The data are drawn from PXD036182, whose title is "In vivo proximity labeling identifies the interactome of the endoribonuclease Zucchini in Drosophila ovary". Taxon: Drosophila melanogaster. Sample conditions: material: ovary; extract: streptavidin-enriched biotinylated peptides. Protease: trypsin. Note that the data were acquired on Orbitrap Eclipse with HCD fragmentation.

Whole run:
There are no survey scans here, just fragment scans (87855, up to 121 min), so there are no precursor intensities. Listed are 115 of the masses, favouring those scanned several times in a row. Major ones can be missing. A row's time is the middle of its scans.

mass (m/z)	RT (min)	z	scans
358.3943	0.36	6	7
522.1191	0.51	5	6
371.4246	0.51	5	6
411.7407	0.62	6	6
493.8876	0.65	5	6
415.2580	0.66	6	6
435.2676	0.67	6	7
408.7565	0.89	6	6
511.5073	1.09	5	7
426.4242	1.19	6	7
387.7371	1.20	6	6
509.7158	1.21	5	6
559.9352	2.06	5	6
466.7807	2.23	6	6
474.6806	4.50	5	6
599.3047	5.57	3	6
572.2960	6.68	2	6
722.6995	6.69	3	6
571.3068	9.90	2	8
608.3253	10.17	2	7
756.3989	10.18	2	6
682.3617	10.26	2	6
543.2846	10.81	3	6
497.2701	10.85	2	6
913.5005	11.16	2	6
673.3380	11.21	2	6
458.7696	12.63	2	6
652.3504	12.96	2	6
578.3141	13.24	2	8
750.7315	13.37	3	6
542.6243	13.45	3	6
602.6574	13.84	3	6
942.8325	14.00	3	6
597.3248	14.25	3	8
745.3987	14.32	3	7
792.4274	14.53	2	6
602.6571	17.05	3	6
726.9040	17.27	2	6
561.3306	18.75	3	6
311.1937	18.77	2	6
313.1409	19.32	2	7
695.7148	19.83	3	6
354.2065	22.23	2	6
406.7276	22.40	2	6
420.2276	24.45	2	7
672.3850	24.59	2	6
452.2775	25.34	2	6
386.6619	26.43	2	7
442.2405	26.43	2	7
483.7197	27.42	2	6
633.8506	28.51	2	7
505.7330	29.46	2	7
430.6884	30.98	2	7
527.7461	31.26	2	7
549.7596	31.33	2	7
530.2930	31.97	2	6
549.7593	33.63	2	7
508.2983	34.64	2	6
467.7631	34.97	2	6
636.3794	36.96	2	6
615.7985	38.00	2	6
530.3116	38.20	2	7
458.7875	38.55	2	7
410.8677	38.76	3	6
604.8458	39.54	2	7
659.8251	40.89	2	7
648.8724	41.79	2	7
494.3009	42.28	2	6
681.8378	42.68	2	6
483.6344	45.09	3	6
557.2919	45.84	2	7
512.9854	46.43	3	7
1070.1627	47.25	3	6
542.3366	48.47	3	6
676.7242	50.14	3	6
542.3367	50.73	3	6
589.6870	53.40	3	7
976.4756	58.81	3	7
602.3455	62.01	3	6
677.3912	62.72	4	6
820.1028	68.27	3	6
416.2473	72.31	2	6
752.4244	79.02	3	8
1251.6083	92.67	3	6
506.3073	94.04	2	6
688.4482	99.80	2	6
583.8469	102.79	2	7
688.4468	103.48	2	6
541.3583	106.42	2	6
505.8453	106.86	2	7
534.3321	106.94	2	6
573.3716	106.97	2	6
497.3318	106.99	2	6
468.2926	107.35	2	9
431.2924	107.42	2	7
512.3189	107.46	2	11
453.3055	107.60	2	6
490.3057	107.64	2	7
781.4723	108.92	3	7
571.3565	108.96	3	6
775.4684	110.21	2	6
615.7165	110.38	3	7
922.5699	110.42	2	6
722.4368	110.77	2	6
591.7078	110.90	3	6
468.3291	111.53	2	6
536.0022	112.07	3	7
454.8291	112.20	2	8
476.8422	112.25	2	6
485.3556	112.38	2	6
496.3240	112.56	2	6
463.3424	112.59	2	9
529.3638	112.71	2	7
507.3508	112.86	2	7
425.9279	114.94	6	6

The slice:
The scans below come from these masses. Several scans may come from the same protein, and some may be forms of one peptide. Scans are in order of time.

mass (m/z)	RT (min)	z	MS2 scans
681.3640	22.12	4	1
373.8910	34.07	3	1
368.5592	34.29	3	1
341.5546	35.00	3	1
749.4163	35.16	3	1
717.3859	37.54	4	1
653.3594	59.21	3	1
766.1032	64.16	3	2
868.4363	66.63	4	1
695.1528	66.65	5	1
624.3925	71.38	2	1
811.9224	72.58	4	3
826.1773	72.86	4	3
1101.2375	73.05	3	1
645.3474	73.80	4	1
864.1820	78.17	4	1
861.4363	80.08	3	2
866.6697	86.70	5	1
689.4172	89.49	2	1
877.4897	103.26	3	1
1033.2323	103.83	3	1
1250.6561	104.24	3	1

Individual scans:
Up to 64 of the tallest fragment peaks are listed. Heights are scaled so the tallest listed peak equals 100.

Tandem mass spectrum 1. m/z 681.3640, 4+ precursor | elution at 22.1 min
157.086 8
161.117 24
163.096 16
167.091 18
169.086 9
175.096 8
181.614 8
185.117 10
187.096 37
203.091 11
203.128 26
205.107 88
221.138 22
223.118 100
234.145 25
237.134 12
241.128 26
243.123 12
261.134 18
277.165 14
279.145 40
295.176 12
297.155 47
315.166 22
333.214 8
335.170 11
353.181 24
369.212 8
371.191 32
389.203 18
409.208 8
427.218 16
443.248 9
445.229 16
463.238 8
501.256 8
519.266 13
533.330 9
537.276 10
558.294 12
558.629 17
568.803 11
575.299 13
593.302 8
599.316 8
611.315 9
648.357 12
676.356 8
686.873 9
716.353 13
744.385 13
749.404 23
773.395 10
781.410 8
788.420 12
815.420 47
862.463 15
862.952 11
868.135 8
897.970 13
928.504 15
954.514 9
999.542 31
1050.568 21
Likeliest peptide: NIRNMSVIAHVDHGKSTLTDSLVSK 99%
Peak annotations: b7 = 815.420, b9 = 999.542, b4-NH3 2+ = 241.128, y2 = 234.145, y7 = 749.404, b5 2+ = 315.166, y10 = 1050.568, b15 3+ isotope = 558.629, b8 = 928.504, y17 2+ = 897.970, b13 2+ = 744.385, y16 3+ = 575.299, b6 = 716.353, b15 3+ = 558.294, y6 = 648.357, b10 2+ = 568.803, y5 = 533.330, y13 2+ = 686.873, y18 2+ = 954.514, y3 = 333.214

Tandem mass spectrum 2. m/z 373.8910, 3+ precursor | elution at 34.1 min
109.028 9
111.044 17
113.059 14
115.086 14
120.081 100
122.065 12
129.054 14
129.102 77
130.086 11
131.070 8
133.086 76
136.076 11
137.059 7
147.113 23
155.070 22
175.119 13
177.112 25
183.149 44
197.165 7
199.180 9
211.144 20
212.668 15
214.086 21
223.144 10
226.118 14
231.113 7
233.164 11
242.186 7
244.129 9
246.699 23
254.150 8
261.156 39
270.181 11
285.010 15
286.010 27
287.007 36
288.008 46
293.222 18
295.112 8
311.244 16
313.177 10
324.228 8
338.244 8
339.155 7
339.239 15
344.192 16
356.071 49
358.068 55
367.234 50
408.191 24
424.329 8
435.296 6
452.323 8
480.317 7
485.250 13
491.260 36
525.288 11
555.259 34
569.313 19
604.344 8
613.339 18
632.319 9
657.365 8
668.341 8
Likeliest peptide: IKPILFM(+15.99)NK 99%
Peak annotations: immonium F = 120.081, y1-H2O = 129.102, y2 = 261.156, y4-CH4SO = 491.260, y4 = 555.259, y3 = 408.191, y1 = 147.113, a3 = 311.244, y3-CH4SO = 344.192, b3 = 339.239, y1-NH3 = 130.086, y2-NH3 = 244.129, int. PIL = 324.228, b4 = 452.323, y5 = 668.341, y5-CH4SO = 604.344, a4 = 424.329, b2 = 242.186, b4-NH3 = 435.296

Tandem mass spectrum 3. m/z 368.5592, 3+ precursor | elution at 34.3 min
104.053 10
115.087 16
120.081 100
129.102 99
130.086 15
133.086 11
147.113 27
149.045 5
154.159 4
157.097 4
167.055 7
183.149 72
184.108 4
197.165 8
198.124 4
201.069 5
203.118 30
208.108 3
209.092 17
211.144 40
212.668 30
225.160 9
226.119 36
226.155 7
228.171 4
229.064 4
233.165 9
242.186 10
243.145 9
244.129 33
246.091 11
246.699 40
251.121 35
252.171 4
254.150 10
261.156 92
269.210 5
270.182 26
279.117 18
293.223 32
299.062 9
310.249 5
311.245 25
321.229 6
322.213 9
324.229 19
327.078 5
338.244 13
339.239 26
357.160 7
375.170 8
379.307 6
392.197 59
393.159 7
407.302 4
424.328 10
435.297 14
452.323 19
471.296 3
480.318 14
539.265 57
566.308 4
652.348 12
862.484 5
Against scan 2, this peptide measures about 16.00 Da lighter. Recurring here: that scan's b2, b3, b4, y1 and y2. Shifted by that mass: that scan's y3 to 392.197, y4 to 539.265, y5 to 652.348.
Likeliest peptide: IKPILFMNK 99%
Peak annotations: immonium F = 120.081, y1-H2O = 129.102, y2 = 261.156, int. PI-CO = 183.149, y3 = 392.197, y4 = 539.265, int. PI = 211.144, int. FM-CO = 251.121, y2-NH3 = 244.129, y1 = 147.113, b3 = 339.239, a3 = 311.245, int. PIL = 324.229, b4 = 452.323, int. FM = 279.117, y1-NH3 = 130.086, b4-NH3 = 435.297, y5 = 652.348, int. MN = 246.091, b2 = 242.186, immonium M = 104.053, a4 = 424.328, y2-H2O = 243.145, b3-NH3 = 322.213, b2-NH3 = 225.160, y3-NH3 = 375.170, int. FMN = 393.159, int. KP = 226.155, b3-H2O = 321.229, y7 = 862.484, int. PILF = 471.296

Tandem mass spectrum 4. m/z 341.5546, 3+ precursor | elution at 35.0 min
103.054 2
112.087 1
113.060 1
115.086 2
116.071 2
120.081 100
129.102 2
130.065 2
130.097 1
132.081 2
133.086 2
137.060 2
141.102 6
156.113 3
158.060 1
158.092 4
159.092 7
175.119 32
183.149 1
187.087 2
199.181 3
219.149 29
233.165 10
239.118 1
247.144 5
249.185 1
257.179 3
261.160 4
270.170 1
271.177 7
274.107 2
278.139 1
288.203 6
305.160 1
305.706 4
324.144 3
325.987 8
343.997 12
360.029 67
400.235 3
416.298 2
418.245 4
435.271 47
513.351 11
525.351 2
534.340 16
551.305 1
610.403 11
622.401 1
Likeliest peptide: ILWPPLKR 95%
Peak annotations: y1 = 175.119, y4 = 513.351, y5 = 610.403, immonium W = 159.092, y5 2+ = 305.706, y1-NH3 = 158.092, a2 = 199.181, y4 2+ = 257.179, y3 = 416.298, immonium R-NH3 = 112.087

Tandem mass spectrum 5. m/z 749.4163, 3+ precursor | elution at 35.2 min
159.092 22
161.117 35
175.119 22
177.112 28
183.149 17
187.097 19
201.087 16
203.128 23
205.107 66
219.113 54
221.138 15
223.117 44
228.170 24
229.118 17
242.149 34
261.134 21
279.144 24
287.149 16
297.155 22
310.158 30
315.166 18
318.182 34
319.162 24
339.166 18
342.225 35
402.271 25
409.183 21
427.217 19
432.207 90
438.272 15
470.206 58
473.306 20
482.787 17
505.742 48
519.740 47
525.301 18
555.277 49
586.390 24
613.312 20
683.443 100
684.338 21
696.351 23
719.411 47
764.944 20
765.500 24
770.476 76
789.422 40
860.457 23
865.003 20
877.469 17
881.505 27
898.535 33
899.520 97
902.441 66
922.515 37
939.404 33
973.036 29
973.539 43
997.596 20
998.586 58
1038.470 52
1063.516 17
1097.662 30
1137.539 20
Likeliest peptide: STLTDSLVSKAGIIAGAKAGETR 90%
Peak annotations: y10 = 973.539, y8 = 789.422, y19 2+ = 922.515, y20 2+ = 973.036, y9 = 860.457, y1 = 175.119, y16 2+ = 764.944, y18 2+ = 865.003

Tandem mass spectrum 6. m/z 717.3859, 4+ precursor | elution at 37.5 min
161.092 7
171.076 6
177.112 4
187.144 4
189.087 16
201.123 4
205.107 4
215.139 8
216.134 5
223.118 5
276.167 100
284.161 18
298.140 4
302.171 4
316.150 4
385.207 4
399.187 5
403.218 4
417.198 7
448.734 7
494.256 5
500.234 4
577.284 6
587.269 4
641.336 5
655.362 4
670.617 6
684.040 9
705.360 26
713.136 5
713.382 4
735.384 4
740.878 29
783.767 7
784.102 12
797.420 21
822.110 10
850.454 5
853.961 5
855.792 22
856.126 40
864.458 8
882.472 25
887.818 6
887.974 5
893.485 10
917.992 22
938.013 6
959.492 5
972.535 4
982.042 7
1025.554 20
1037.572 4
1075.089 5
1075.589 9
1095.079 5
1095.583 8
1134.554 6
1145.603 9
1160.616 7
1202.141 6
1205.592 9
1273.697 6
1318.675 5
Likeliest peptide: STLTDSLVSKAGIIAGAKAGETRFTDTR 99%
Peak annotations: y2 = 276.167, y25 3+ isotope = 856.126, y14 2+ = 740.878, y13 2+ = 705.360, y17 2+ = 882.472, y25 3+ = 855.792, y18 2+ = 917.992, y15 2+ = 797.420, y20 2+ = 1025.554, b3-H2O = 284.161, b2 = 189.087, y23 3+ isotope = 784.102, y24 3+ = 822.110, y26 3+ = 893.485, y20 3+ = 684.040, y21 2+ isotope = 1075.589, int. TL = 215.139, b26 3+ = 864.458, b12 = 1160.616, a2 = 161.092, y19 2+ = 982.042, int. LTDS = 417.198, y7 2+ = 448.734, y23 3+ = 783.767, b2-H2O = 171.076, y10 2+ = 577.284, b13 = 1273.697, y16 2+ = 853.961, y14 3+ = 494.256, parent-NH3 4+ = 713.136, int. SK = 216.134, y11 2+ = 641.336, y21 2+ = 1075.089, b4 = 403.218, b4-H2O = 385.207, int. DSL-H2O = 298.140, b3 = 302.171, b6-H2O = 587.269, b5-H2O = 500.234, int. TL-CO = 187.144, int. DSL = 316.150, parent-NH3 4+ isotope = 713.382, int. SL = 201.123

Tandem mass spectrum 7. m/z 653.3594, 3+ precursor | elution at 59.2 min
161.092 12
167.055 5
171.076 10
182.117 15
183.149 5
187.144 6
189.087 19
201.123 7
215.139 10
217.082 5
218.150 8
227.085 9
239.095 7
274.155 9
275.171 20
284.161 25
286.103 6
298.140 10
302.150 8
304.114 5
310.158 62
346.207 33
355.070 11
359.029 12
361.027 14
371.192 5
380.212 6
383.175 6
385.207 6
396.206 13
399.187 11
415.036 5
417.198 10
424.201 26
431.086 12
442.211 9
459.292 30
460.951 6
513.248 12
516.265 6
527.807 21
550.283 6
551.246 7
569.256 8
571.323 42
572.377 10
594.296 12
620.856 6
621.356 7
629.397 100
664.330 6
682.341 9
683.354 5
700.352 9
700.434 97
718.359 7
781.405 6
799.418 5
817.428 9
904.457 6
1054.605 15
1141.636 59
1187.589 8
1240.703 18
Relative to scan 6, this peptide measures about 908.46 Da lighter. The peaks in common include scan 6's b2. Shifted by that mass, divided by the ion's charge: scan 6's y19 2+ to 527.807 (y9 2+ here), y20 2+ to 571.323 (y10 2+ here), y21 2+ to 620.856 (y11 2+ here).
Likeliest peptide: STLTDSLVSK(+226.08)AGIIAGAK 90%
Peak annotations: y7 = 629.397, y8 = 700.434, y10 = 1141.636, y10 2+ = 571.323, y4 = 346.207, y5 = 459.292, int. SK(+226.08)-H2O = 424.201, b3-H2O = 284.161, y9 2+ = 527.807, y3 = 275.171, b2 = 189.087, y11 = 1240.703, y9 = 1054.605, a2 = 161.092, int. SK(+226.08)A = 513.248, y6 = 572.377, int. LTDS = 417.198, b2-H2O = 171.076, int. TL = 215.139, b7-H2O = 700.352, int. SK(+226.08) = 442.211, b8 = 817.428, y2 = 218.150, b7 = 718.359, y11 2+ isotope = 621.356, y2-NH3 = 201.123, int. TL-CO = 187.144, int. TDS-H2O = 286.103, y11 2+ = 620.856, b9 = 904.457, b4-H2O = 385.207, b8-H2O = 799.418, int. TDS = 304.114, int. TD = 217.082

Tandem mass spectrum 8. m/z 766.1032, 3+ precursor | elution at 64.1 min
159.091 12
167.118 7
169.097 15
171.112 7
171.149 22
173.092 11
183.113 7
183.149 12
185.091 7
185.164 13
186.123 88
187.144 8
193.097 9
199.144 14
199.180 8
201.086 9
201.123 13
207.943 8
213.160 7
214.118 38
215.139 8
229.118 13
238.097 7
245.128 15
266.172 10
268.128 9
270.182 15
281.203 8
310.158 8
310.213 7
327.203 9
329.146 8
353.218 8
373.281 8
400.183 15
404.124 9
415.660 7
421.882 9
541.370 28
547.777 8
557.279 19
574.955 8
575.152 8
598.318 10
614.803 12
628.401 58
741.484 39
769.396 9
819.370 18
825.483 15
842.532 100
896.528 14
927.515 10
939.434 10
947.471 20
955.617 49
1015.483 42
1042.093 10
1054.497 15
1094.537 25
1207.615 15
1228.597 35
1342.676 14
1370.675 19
Likeliest peptide: NVGEIKALAGC(+57.02)DLLTISPALLK 99%
Peak annotations: y8 = 842.532, a2 = 186.123, y6 = 628.401, y9 = 955.617, y7 = 741.484, b2 = 214.118, b12 = 1228.597, y5 = 541.370, int. PA = 169.097, b8 = 825.483, b4 = 400.183, int. DL = 229.118, int. IS = 201.123, b12 2+ = 614.803, y20 2+ = 1042.093, int. AGC(+57.02)D = 404.124, y3 = 373.281, y3 2+ = 187.144, int. LT = 215.139, int. IS-H2O = 183.113, int. SP = 185.091

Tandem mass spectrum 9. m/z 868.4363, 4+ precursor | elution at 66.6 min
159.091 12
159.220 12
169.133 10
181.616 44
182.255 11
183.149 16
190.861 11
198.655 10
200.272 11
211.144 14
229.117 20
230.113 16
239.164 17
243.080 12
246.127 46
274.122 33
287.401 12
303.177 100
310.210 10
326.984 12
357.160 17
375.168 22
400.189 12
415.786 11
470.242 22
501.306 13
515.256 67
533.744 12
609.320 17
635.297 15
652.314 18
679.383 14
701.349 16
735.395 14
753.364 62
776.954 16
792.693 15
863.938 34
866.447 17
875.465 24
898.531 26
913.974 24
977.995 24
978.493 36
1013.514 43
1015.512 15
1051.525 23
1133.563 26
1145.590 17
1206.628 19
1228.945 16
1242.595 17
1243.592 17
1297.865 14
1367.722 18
Likeliest peptide: C(+57.02)ITIKSTAISMYFEVEEKDLVFITHPDQR 99%
Peak annotations: y2 = 303.177, y4 = 515.256, y6 = 753.364, a2 = 246.127, y8 = 1013.514, y16 2+ isotope = 978.493, y14 2+ = 863.938, b2 = 274.122, y16 2+ = 977.995, b8 = 875.465, y17 2+ = 1051.525, b3 = 375.168, b4-H2O = 470.242, int. EV = 229.117, b11 = 1206.628, y5 = 652.314, b3-H2O = 357.160, y15 3+ = 609.320, y7 = 866.447, y17 3+ = 701.349, y3-H2O = 400.189

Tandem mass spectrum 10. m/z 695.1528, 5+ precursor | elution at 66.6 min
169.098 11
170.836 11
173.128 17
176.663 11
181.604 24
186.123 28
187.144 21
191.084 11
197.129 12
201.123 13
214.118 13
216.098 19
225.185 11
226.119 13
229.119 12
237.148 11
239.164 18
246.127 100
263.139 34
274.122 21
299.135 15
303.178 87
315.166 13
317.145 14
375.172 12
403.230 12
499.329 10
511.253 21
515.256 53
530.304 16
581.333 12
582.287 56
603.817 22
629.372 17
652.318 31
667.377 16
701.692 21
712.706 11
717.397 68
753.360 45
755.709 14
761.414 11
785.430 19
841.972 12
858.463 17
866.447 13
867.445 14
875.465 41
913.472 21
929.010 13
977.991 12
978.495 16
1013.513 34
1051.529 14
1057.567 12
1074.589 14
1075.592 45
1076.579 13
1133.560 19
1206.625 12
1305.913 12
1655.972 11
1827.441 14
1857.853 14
Likeliest peptide: C(+57.02)ITIKSTAISMYFEVEEKDLVFITHPDQR with an M+1 precursor 99%
Peak annotations: a2 = 246.127, y2 = 303.178, y4 = 515.256, y6 = 753.360, b10 = 1075.592, b8 = 875.465, y8 = 1013.513, y5 = 652.318, b11 2+ = 603.817, y15 2+ = 913.472, b2 = 274.122, int. IS-CO = 173.128, y16 2+ isotope = 978.495, y7 isotope = 867.445, y18 3+ = 755.709, y17 2+ = 1051.529, y7 = 866.447, int. IS = 201.123, b11 = 1206.625, y16 2+ = 977.991, int. EV = 229.119, b10-H2O = 1057.567, b3 = 375.172

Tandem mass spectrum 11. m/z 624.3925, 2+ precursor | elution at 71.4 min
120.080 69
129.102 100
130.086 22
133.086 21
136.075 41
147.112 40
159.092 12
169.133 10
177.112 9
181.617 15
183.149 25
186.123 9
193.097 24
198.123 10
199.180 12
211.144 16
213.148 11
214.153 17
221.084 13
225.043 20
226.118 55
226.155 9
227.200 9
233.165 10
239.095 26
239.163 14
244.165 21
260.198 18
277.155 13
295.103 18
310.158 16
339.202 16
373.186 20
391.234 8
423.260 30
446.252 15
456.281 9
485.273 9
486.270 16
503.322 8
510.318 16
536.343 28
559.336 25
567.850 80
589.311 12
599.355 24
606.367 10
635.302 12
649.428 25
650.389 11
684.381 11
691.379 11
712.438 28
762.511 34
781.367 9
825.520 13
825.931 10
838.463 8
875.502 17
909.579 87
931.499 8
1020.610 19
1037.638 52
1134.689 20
Likeliest peptide: LPQFIILYIK 99%
Peak annotations: y1-H2O = 129.102, y7 = 909.579, y9 2+ = 567.850, immonium F = 120.080, int. PQ = 226.118, y8 = 1037.638, immonium Y = 136.075, y1 = 147.112, y6 = 762.511, y3 = 423.260, y4 = 536.343, b6 = 712.438, y9-NH3 2+ = 559.336, a2 = 183.149, y5 = 649.428, b5 = 599.355, y1-NH3 = 130.086, int. PQF = 373.186, y9 = 1134.689, y8-NH3 = 1020.610, y2 = 260.198, b3 = 339.202, b2 = 211.144, b4 = 486.270, b7 = 825.520, int. LY = 277.155, int. PQ-CO = 198.123, int. IILY = 503.322

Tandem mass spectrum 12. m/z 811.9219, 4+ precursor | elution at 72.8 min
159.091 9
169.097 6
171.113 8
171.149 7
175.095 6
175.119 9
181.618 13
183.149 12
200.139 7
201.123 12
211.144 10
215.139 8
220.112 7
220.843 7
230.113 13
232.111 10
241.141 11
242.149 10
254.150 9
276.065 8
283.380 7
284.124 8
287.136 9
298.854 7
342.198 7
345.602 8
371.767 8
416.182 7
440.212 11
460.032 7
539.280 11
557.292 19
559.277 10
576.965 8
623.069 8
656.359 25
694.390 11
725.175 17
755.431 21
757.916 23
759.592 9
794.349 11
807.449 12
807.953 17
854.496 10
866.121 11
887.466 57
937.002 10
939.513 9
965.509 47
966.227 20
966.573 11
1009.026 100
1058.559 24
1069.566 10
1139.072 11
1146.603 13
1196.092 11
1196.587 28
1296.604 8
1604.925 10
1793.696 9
Likeliest peptide: VTDGALVVVDC(+57.02)VSGVC(+57.02)VQTETVLRQAIAER 90%
Peak annotations: y18 2+ = 1009.026, y15 2+ = 887.466, y17 2+ = 965.509, y21 2+ isotope = 1196.587, b7 = 656.359, y19 2+ = 1058.559, y13 2+ = 757.916, b8 = 755.431, b6 = 557.292, y14 2+ isotope = 807.953, int. QT = 230.113, y14 2+ = 807.449, b2 = 201.123, y21 2+ = 1196.092, b6-H2O = 539.280, b9 = 854.496, int. GAL = 242.149, y16 2+ = 937.002, y1 = 175.119, y2-NH3 = 287.136, int. DC(+57.02) = 276.065

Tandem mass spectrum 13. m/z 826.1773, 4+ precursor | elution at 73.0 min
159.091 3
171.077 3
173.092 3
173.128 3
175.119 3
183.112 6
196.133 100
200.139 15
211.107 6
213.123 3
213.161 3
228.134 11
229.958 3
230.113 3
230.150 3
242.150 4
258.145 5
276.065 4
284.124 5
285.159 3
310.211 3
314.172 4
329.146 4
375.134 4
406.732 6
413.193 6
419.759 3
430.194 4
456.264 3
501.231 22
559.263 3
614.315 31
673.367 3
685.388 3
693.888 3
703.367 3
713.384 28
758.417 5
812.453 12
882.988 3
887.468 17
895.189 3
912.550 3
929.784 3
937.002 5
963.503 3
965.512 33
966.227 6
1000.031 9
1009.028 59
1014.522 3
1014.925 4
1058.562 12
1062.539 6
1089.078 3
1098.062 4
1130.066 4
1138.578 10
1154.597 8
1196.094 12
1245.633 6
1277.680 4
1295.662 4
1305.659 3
Against scan 12, the neutral mass is about 57.02 Da heavier. Recurring here: scan 12's y1, y15 2+, y16 2+, y17 2+, y18 2+, y19 2+ and y21 2+. Moved by the same mass: that scan's b2 to 258.145, b6 to 614.315, b7 to 713.384, b8 to 812.453.
Likeliest peptide: (+57.02)-VTDGALVVVDC(+57.02)VSGVC(+57.02)VQTETVLRQAIAER 75%
Peak annotations: y18 2+ = 1009.028, y17 2+ = 965.512, b6 = 614.315, b7 = 713.384, b5 = 501.231, y15 2+ = 887.468, int. VQ-CO = 200.139, y21 2+ = 1196.094, y19 2+ = 1058.562, b8 = 812.453, int. VQ = 228.134, y20 2+ = 1138.578, y18-H2O 2+ = 1000.031, y22 2+ = 1245.633, y16 2+ = 937.002, b2 = 258.145, b4 = 430.194, int. GAL = 242.150, y20-NH3 2+ = 1130.066, int. VDC(+57.02) = 375.134, int. DC(+57.02) = 276.065, int. VVD = 314.172, y12 2+ = 693.888, a2 = 230.150, int. LV = 213.161, int. QT = 230.113, a7 = 685.388, y1 = 175.119

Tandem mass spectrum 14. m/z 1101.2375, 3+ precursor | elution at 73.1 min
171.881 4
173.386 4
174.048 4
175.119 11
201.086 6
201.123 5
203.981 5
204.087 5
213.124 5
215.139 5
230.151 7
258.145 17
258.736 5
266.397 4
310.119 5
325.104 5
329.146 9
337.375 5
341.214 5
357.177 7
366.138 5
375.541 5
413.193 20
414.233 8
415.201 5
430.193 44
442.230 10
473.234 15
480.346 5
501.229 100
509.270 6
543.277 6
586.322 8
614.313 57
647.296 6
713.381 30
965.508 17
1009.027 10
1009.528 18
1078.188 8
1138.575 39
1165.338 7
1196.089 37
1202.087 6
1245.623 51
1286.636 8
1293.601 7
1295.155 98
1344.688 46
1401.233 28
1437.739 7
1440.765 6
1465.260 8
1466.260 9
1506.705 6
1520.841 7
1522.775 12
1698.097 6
Likeliest peptide: (+57.02)-VTDGALVVVDC(+57.02)VSGVC(+57.02)VQTETVLRQAIAER 40%
Peak annotations: b5 = 501.229, y23 2+ = 1295.155, b6 = 614.313, y22 2+ = 1245.623, y24 2+ = 1344.688, b4 = 430.193, y20 2+ = 1138.575, y21 2+ = 1196.089, b7 = 713.381, y25 2+ = 1401.233, y18 2+ isotope = 1009.528, b2 = 258.145, y17 2+ = 965.508, a5 = 473.234, y28 2+ = 1522.775, y1 = 175.119, y18 2+ = 1009.027, y27 2+ = 1465.260, y23-NH3 2+ = 1286.636, a6 = 586.322, a2 = 230.151, int. DGAL = 357.177, int. AE = 201.086, int. TV = 201.123

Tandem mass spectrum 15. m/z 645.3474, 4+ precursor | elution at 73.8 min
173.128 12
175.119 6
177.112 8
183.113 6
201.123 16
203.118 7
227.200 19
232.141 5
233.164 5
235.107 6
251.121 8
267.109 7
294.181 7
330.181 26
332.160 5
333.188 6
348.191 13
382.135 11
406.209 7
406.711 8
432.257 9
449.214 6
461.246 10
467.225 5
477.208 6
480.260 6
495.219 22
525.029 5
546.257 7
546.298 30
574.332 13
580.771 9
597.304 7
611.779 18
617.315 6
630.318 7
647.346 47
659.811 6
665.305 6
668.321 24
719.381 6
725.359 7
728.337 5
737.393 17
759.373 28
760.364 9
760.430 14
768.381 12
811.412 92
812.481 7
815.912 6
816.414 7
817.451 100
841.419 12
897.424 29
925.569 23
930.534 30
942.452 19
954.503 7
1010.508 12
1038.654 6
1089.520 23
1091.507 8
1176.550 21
Likeliest peptide: EHDIPKNDAAMLLSIIGITNTVGR 99%
Peak annotations: y8 = 817.451, y6 = 647.346, y9 = 930.534, y5 = 546.298, b14-H2O 2+ = 759.373, b12 2+ = 668.321, b4 = 495.219, b11 2+ = 611.779, int. LS = 201.123, y7 = 760.430, int. LS-CO = 173.128, b14 2+ = 768.381, b3 = 382.135, y4 = 432.257, b10 = 1091.507, b15-H2O 2+ isotope = 816.414, b2 = 267.109, y6-NH3 = 630.318, b10 2+ = 546.257, y1 = 175.119, b15-H2O 2+ = 815.912, b4-H2O = 477.208, int. LS-H2O = 183.113, b12-NH3 2+ = 659.811, a4 = 467.225, y2 = 232.141

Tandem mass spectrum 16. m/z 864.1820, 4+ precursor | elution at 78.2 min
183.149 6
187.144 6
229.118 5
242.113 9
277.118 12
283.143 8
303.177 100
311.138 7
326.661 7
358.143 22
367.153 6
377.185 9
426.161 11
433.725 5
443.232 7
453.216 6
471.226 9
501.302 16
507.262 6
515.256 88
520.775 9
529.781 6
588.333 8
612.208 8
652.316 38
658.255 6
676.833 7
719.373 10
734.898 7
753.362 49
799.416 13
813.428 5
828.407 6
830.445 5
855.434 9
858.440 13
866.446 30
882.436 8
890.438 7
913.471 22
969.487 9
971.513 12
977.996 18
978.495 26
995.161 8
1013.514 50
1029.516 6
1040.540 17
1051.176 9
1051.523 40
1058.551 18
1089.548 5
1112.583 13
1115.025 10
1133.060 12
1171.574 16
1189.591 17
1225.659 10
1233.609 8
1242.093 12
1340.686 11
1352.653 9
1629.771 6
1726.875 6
Compared with scan 9, the neutral mass is about 17.02 Da lighter. The peaks in common include scan 9's y2, y4, y5, y6, y7, y8, y16 2+ and y17 2+. Moved by the same mass: scan 9's b3 to 358.143, b8 to 858.440, b11 to 1189.591.
Likeliest peptide: C(+39.99)ITIKSTAISMYFEVEEKDLVFITHPDQR 70%
Peak annotations: y2 = 303.177, y4 = 515.256, y8 = 1013.514, y6 = 753.362, y17 2+ = 1051.523, y5 = 652.316, y7 = 866.446, y16 2+ isotope = 978.495, y15 2+ = 913.471, b3 = 358.143, b10 = 1058.551, y16 2+ = 977.996, b10-H2O = 1040.540, b11 = 1189.591, b20 2+ = 1171.574, y13 2+ = 799.416, b8 = 858.440, y9 = 1112.583, y18 2+ = 1133.060, int. FE = 277.118, b9 = 971.513, y20 2+ = 1242.093, y11 = 1340.686, b19 2+ = 1115.025, y10 = 1225.659, b4 = 471.226, b12 = 1352.653, y16-NH3 2+ = 969.487, b27 3+ = 1051.176, y6 2+ = 377.185, b10-H2O 2+ = 520.775, y25 3+ = 995.161, int. YF-CO = 283.143, y5 2+ = 326.661, a4 = 443.232, int. YF = 311.138, y12 2+ = 734.898, b12 2+ = 676.833, b4-H2O = 453.216, y8 2+ = 507.262, y14 = 1726.875, b10 2+ = 529.781, y20 3+ = 828.407, int. EV = 229.118, a8 = 830.445, y7 2+ = 433.725

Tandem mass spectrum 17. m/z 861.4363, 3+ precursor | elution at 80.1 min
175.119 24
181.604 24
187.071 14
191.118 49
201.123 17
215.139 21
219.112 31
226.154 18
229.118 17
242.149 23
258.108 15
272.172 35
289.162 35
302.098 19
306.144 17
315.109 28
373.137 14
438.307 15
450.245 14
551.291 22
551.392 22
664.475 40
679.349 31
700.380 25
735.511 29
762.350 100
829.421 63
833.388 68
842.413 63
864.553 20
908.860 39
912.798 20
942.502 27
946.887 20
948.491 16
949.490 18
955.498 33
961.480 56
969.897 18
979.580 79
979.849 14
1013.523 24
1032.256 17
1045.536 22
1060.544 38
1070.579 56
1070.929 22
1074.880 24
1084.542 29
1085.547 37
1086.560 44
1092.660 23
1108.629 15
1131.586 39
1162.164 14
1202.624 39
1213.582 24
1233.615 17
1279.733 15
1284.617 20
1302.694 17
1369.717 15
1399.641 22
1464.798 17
Likeliest peptide: MDRALLELQLDAEELYQTFQR 99%
Peak annotations: y6 = 842.413, b7 = 829.421, y8 isotope = 1085.547, y7 = 955.498, y5 = 679.349, y8 = 1084.542, b8 = 942.502, b6 = 700.380, y1 = 175.119, y9 = 1213.582, y4 = 551.291, y11 = 1399.641, y10 = 1284.617, b12 = 1369.717, y3 = 450.245

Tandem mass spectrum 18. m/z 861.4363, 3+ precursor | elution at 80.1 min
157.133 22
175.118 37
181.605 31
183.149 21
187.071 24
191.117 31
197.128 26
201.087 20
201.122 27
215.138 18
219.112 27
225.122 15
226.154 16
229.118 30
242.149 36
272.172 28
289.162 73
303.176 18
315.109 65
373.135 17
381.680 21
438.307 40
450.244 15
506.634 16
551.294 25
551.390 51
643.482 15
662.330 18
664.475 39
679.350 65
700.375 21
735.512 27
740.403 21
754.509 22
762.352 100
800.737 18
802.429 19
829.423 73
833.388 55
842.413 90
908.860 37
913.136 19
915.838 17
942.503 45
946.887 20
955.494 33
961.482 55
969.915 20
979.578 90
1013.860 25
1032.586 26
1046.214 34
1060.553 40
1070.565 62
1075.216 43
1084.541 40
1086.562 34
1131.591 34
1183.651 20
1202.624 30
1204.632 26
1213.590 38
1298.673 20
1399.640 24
Same precursor as scan 17 and at about the same time. The peaks in common include that scan's y3, y4, y5, y6, y7, y8, y9 and y11.
Likeliest peptide: MDRALLELQLDAEELYQTFQR 99%
Peak annotations: y6 = 842.413, b7 = 829.423, y5 = 679.350, b9 = 1070.565, b8 = 942.503, y8 = 1084.541, y9 = 1213.590, y1 = 175.118, y7 = 955.494, y4 = 551.294, y11 = 1399.640, b6 = 700.375, b11 = 1298.673, b10 = 1183.651, y5-NH3 = 662.330, y2 = 303.176, y3 = 450.244

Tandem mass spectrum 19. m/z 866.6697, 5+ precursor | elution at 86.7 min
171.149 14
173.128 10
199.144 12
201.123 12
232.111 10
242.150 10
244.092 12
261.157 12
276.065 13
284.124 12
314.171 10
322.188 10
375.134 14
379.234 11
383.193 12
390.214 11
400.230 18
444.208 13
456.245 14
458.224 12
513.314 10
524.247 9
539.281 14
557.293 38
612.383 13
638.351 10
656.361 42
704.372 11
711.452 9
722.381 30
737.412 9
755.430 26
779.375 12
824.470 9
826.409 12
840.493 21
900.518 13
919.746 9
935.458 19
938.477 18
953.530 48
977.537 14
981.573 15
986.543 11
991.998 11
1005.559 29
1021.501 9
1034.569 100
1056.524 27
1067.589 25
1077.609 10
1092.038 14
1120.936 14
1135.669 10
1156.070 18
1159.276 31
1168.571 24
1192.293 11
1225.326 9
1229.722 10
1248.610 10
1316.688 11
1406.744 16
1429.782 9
Against scan 12, this peptide measures about 1084.65 Da heavier. The peaks in common include that scan's b2, b6, b7 and b8. Moved by the same mass, divided by the ion's charge: scan 12's y15 2+ to 1429.782 (y24 2+ here).
Likeliest peptide: VTDGALVVVDC(+57.02)VSGVC(+57.02)VQTETVLRQAIAERIKPILFMNK 90%
Peak annotations: y27 3+ = 1034.569, y24 3+ = 953.530, b7 = 656.361, b6 = 557.293, y30 3+ = 1159.276, y26 3+ = 1005.559, b8 = 755.430, y28 3+ = 1067.589, int. VV-CO = 171.149, y29 3+ = 1120.936, b6-H2O = 539.281, int. VDC(+57.02) = 375.134, b5 = 444.208, int. DC(+57.02) = 276.065, int. VQTE = 458.224, int. DGA = 244.092, y2 = 261.157, int. VV = 199.144, b2 = 201.123, y25 3+ = 986.543, y31 3+ = 1192.293, int. VVD = 314.171, int. GAL = 242.150, a2 = 173.128, b7-H2O = 638.351, y24 2+ = 1429.782, y21 3+ = 824.470, y32 3+ = 1225.326, b8-H2O = 737.412

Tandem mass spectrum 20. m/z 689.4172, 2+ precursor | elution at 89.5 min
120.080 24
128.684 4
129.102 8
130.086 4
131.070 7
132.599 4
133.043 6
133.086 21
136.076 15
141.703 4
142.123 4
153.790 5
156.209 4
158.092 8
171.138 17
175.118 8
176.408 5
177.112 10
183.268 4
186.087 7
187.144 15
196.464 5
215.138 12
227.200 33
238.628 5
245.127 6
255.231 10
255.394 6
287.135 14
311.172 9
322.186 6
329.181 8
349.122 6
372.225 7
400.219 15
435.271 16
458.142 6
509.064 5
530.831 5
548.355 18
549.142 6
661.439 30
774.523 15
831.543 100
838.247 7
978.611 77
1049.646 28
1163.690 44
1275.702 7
Likeliest peptide: LTNAFGLLILFR 99%
Peak annotations: y7 = 831.543, y8 = 978.611, y10 = 1163.690, y5 = 661.439, y9 = 1049.646, immonium F = 120.080, y4 = 548.355, y3 = 435.271, b4 = 400.219, a2 = 187.144, y6 = 774.523, int. TNA = 287.135, b2 = 215.138, b3-H2O = 311.172, y1-NH3 = 158.092, b3 = 329.181, y1 = 175.118, int. NA = 186.087, a4 = 372.225, y2 = 322.186

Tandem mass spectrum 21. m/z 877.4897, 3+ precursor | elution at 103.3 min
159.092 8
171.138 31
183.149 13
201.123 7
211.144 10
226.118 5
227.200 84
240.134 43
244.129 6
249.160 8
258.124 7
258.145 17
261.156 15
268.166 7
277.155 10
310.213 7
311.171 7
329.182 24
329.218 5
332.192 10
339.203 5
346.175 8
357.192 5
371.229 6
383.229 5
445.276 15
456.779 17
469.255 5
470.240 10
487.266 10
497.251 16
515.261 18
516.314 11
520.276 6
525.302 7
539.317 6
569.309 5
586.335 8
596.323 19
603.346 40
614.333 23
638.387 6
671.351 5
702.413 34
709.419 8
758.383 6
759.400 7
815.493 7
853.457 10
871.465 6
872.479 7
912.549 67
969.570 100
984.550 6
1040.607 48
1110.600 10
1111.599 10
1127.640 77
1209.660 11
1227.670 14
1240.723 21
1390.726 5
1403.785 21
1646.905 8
Likeliest peptide: GTVAWVGSLLSGVYLSAGPIVSALANK 99%
Peak annotations: y10 = 969.570, y12 = 1127.640, y9 = 912.549, y11 = 1040.607, b3-H2O = 240.134, y6 = 603.346, y7 = 702.413, b4 = 329.182, b6 = 614.333, y14 = 1403.785, y13 = 1240.723, b6-H2O = 596.323, b5 = 515.261, b3 = 258.145, y9 2+ = 456.779, b5-H2O = 497.251, y4 = 445.276, y2 = 261.156, b13 = 1227.670, int. PI-CO = 183.149, y5 = 516.314, b13-H2O = 1209.660, b9-H2O = 853.457, int. YL = 277.155, b12-H2O isotope = 1111.599, a5 = 487.266, b12-H2O = 1110.600, y3 = 332.192, int. PI = 211.144, immonium W = 159.092, y17 = 1646.905, int. YL-CO = 249.160, a6 = 586.335, y8 = 815.493, int. PIV = 310.213, int. AW = 258.124, int. TV = 201.123, int. GPI = 268.166, b4-H2O = 311.171, b10 = 984.550, y2-NH3 = 244.129, int. GSLL = 371.229, b9 = 871.465, b8 = 758.383, int. AGPI = 339.203, b14 = 1390.726, int. AGP = 226.118, b7 = 671.351, int. VAW = 357.192

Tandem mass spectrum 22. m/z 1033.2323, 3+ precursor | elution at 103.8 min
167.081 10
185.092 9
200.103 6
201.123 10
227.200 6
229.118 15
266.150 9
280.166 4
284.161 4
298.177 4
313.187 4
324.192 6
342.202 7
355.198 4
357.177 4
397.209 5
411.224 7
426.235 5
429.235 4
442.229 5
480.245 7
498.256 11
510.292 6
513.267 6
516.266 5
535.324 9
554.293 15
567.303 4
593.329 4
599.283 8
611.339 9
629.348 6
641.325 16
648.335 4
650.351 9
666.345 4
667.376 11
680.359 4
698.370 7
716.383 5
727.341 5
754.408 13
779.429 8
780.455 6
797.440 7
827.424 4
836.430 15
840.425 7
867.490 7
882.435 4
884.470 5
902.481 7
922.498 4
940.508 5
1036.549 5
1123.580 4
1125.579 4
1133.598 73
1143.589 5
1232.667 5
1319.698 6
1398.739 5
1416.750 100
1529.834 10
Likeliest peptide: EVISSLSVSPSGLAQLLPSVPSIWDQLFK 99%
Peak annotations: y12 = 1416.750, y9 = 1133.598, int. PSGLAQ = 554.293, y6 = 836.430, b2 = 229.118, b5-H2O = 498.256, y13 = 1529.834, a2 = 201.123, int. SP-H2O = 167.081, b6-H2O = 611.339, y4 = 535.324, int. SP = 185.092, int. VSP-H2O = 266.150, y5 = 650.351, int. PSIWD = 599.283, b7-H2O = 698.370, b4-H2O = 411.224, b3 = 342.202, b8-H2O = 797.440, b9 = 902.481, y11 = 1319.698, b6 = 629.348, b3-H2O = 324.192, int. AQ = 200.103, y10 = 1232.667, b9-H2O = 884.470, int. PSGLA = 426.235, b7 = 716.383, b5 = 516.266, y8 = 1036.549, y12-H2O = 1398.739, b12 = 1143.589, int. PSIWDQ = 727.341, int. VSP = 284.161, y9 2+ = 567.303, int. DQL = 357.177, int. LAQ = 313.187, int. LPS = 298.177, b4 = 429.235, int. PSGL = 355.198, b12-H2O = 1125.579, int. LPS-H2O = 280.166

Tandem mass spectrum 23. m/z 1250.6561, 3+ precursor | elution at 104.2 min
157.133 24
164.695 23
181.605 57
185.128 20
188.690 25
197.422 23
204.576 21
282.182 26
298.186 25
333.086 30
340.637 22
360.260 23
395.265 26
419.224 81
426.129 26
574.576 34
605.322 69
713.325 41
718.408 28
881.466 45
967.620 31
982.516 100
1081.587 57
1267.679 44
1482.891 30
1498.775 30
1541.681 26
Likeliest peptide: ALAGC(+57.02)DLLTISPALLKELENETESVVTYLSVSNAK with an M+1 precursor 55% or ALAGC(+57.02)DLLTISPALLKELEN(+0.98)ETESVVTYLSVSNAK 5%
The 1 Da shift has two readings: isotope or deamidation.
Peak annotations for the first candidate: y9 = 982.516, y4 = 419.224, y6 = 605.322, y10 = 1081.587, y8 = 881.466, y12 = 1267.679, int. GC(+57.02)D = 333.086, y7 = 718.408, int. PALL = 395.265, int. PAL = 282.182, a2 = 157.133, b2 = 185.128

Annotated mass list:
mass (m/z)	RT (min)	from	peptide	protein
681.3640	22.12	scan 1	NIRNMSVIAHVDHGKSTLTDSLVSK	eEF2
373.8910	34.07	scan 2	IKPILFM(+15.99)NK	eEF2
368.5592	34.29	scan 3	IKPILFMNK	eEF2
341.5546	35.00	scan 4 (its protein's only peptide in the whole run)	ILWPPLKR	Uncharacterized protein, isoform D (M9PHT8) (rests on one peptide)
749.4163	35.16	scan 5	STLTDSLVSKAGIIAGAKAGETR	eEF2
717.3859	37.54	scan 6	STLTDSLVSKAGIIAGAKAGETRFTDTR	eEF2
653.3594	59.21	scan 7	STLTDSLVSK(+226.08)AGIIAGAK	eEF2
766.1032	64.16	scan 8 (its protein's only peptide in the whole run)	NVGEIKALAGC(+57.02)DLLTISPALLK	Taldo (rests on one peptide)
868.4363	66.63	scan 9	C(+57.02)ITIKSTAISMYFEVEEKDLVFITHPDQR	eEF2
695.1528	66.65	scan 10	C(+57.02)ITIKSTAISMYFEVEEKDLVFITHPDQR with an M+1 precursor	eEF2
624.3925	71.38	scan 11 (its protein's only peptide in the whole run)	LPQFIILYIK	Usp39 (rests on one peptide)
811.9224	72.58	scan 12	VTDGALVVVDC(+57.02)VSGVC(+57.02)VQTETVLRQAIAER	eEF2
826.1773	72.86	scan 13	(+57.02)-VTDGALVVVDC(+57.02)VSGVC(+57.02)VQTETVLRQAIAER (uncertain)	eEF2, if the peptide is right
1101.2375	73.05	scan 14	(+57.02)-VTDGALVVVDC(+57.02)VSGVC(+57.02)VQTETVLRQAIAER (only a guess)	eEF2, if the peptide is right
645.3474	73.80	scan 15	EHDIPKNDAAMLLSIIGITNTVGR	GH22266p (Q9W0L6)
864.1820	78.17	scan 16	C(+39.99)ITIKSTAISMYFEVEEKDLVFITHPDQR (uncertain)	eEF2, if the peptide is right
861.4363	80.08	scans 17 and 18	MDRALLELQLDAEELYQTFQR	eEF2
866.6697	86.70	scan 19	VTDGALVVVDC(+57.02)VSGVC(+57.02)VQTETVLRQAIAERIKPILFMNK	eEF2
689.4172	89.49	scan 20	LTNAFGLLILFR	GH22266p (Q9W0L6)
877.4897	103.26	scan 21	GTVAWVGSLLSGVYLSAGPIVSALANK	GH22266p (Q9W0L6)
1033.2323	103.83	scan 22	EVISSLSVSPSGLAQLLPSVPSIWDQLFK	Cand1
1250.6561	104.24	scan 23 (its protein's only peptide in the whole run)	ALAGC(+57.02)DLLTISPALLKELENETESVVTYLSVSNAK with an M+1 precursor (uncertain)	Taldo, if the peptide is right (rests on one peptide)

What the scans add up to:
- Scans 1, 2, 3, 5, 6, 7, 9, 10, 12, 17, 18 and 19: 9 peptides of Eukaryotic translation elongation factor 2 (eEF2, P13060). These scans cover residues 18-60, 67-95 and 125-184 of its 844 residues. Scans 13, 14 and 16 may belong here too.
- Scans 15, 20 and 21: 3 peptides of GH22266p (Dmel\CG13907, Q9W0L6). These scans cover residues 114-140, 599-622 and 694-705 of its 816 residues.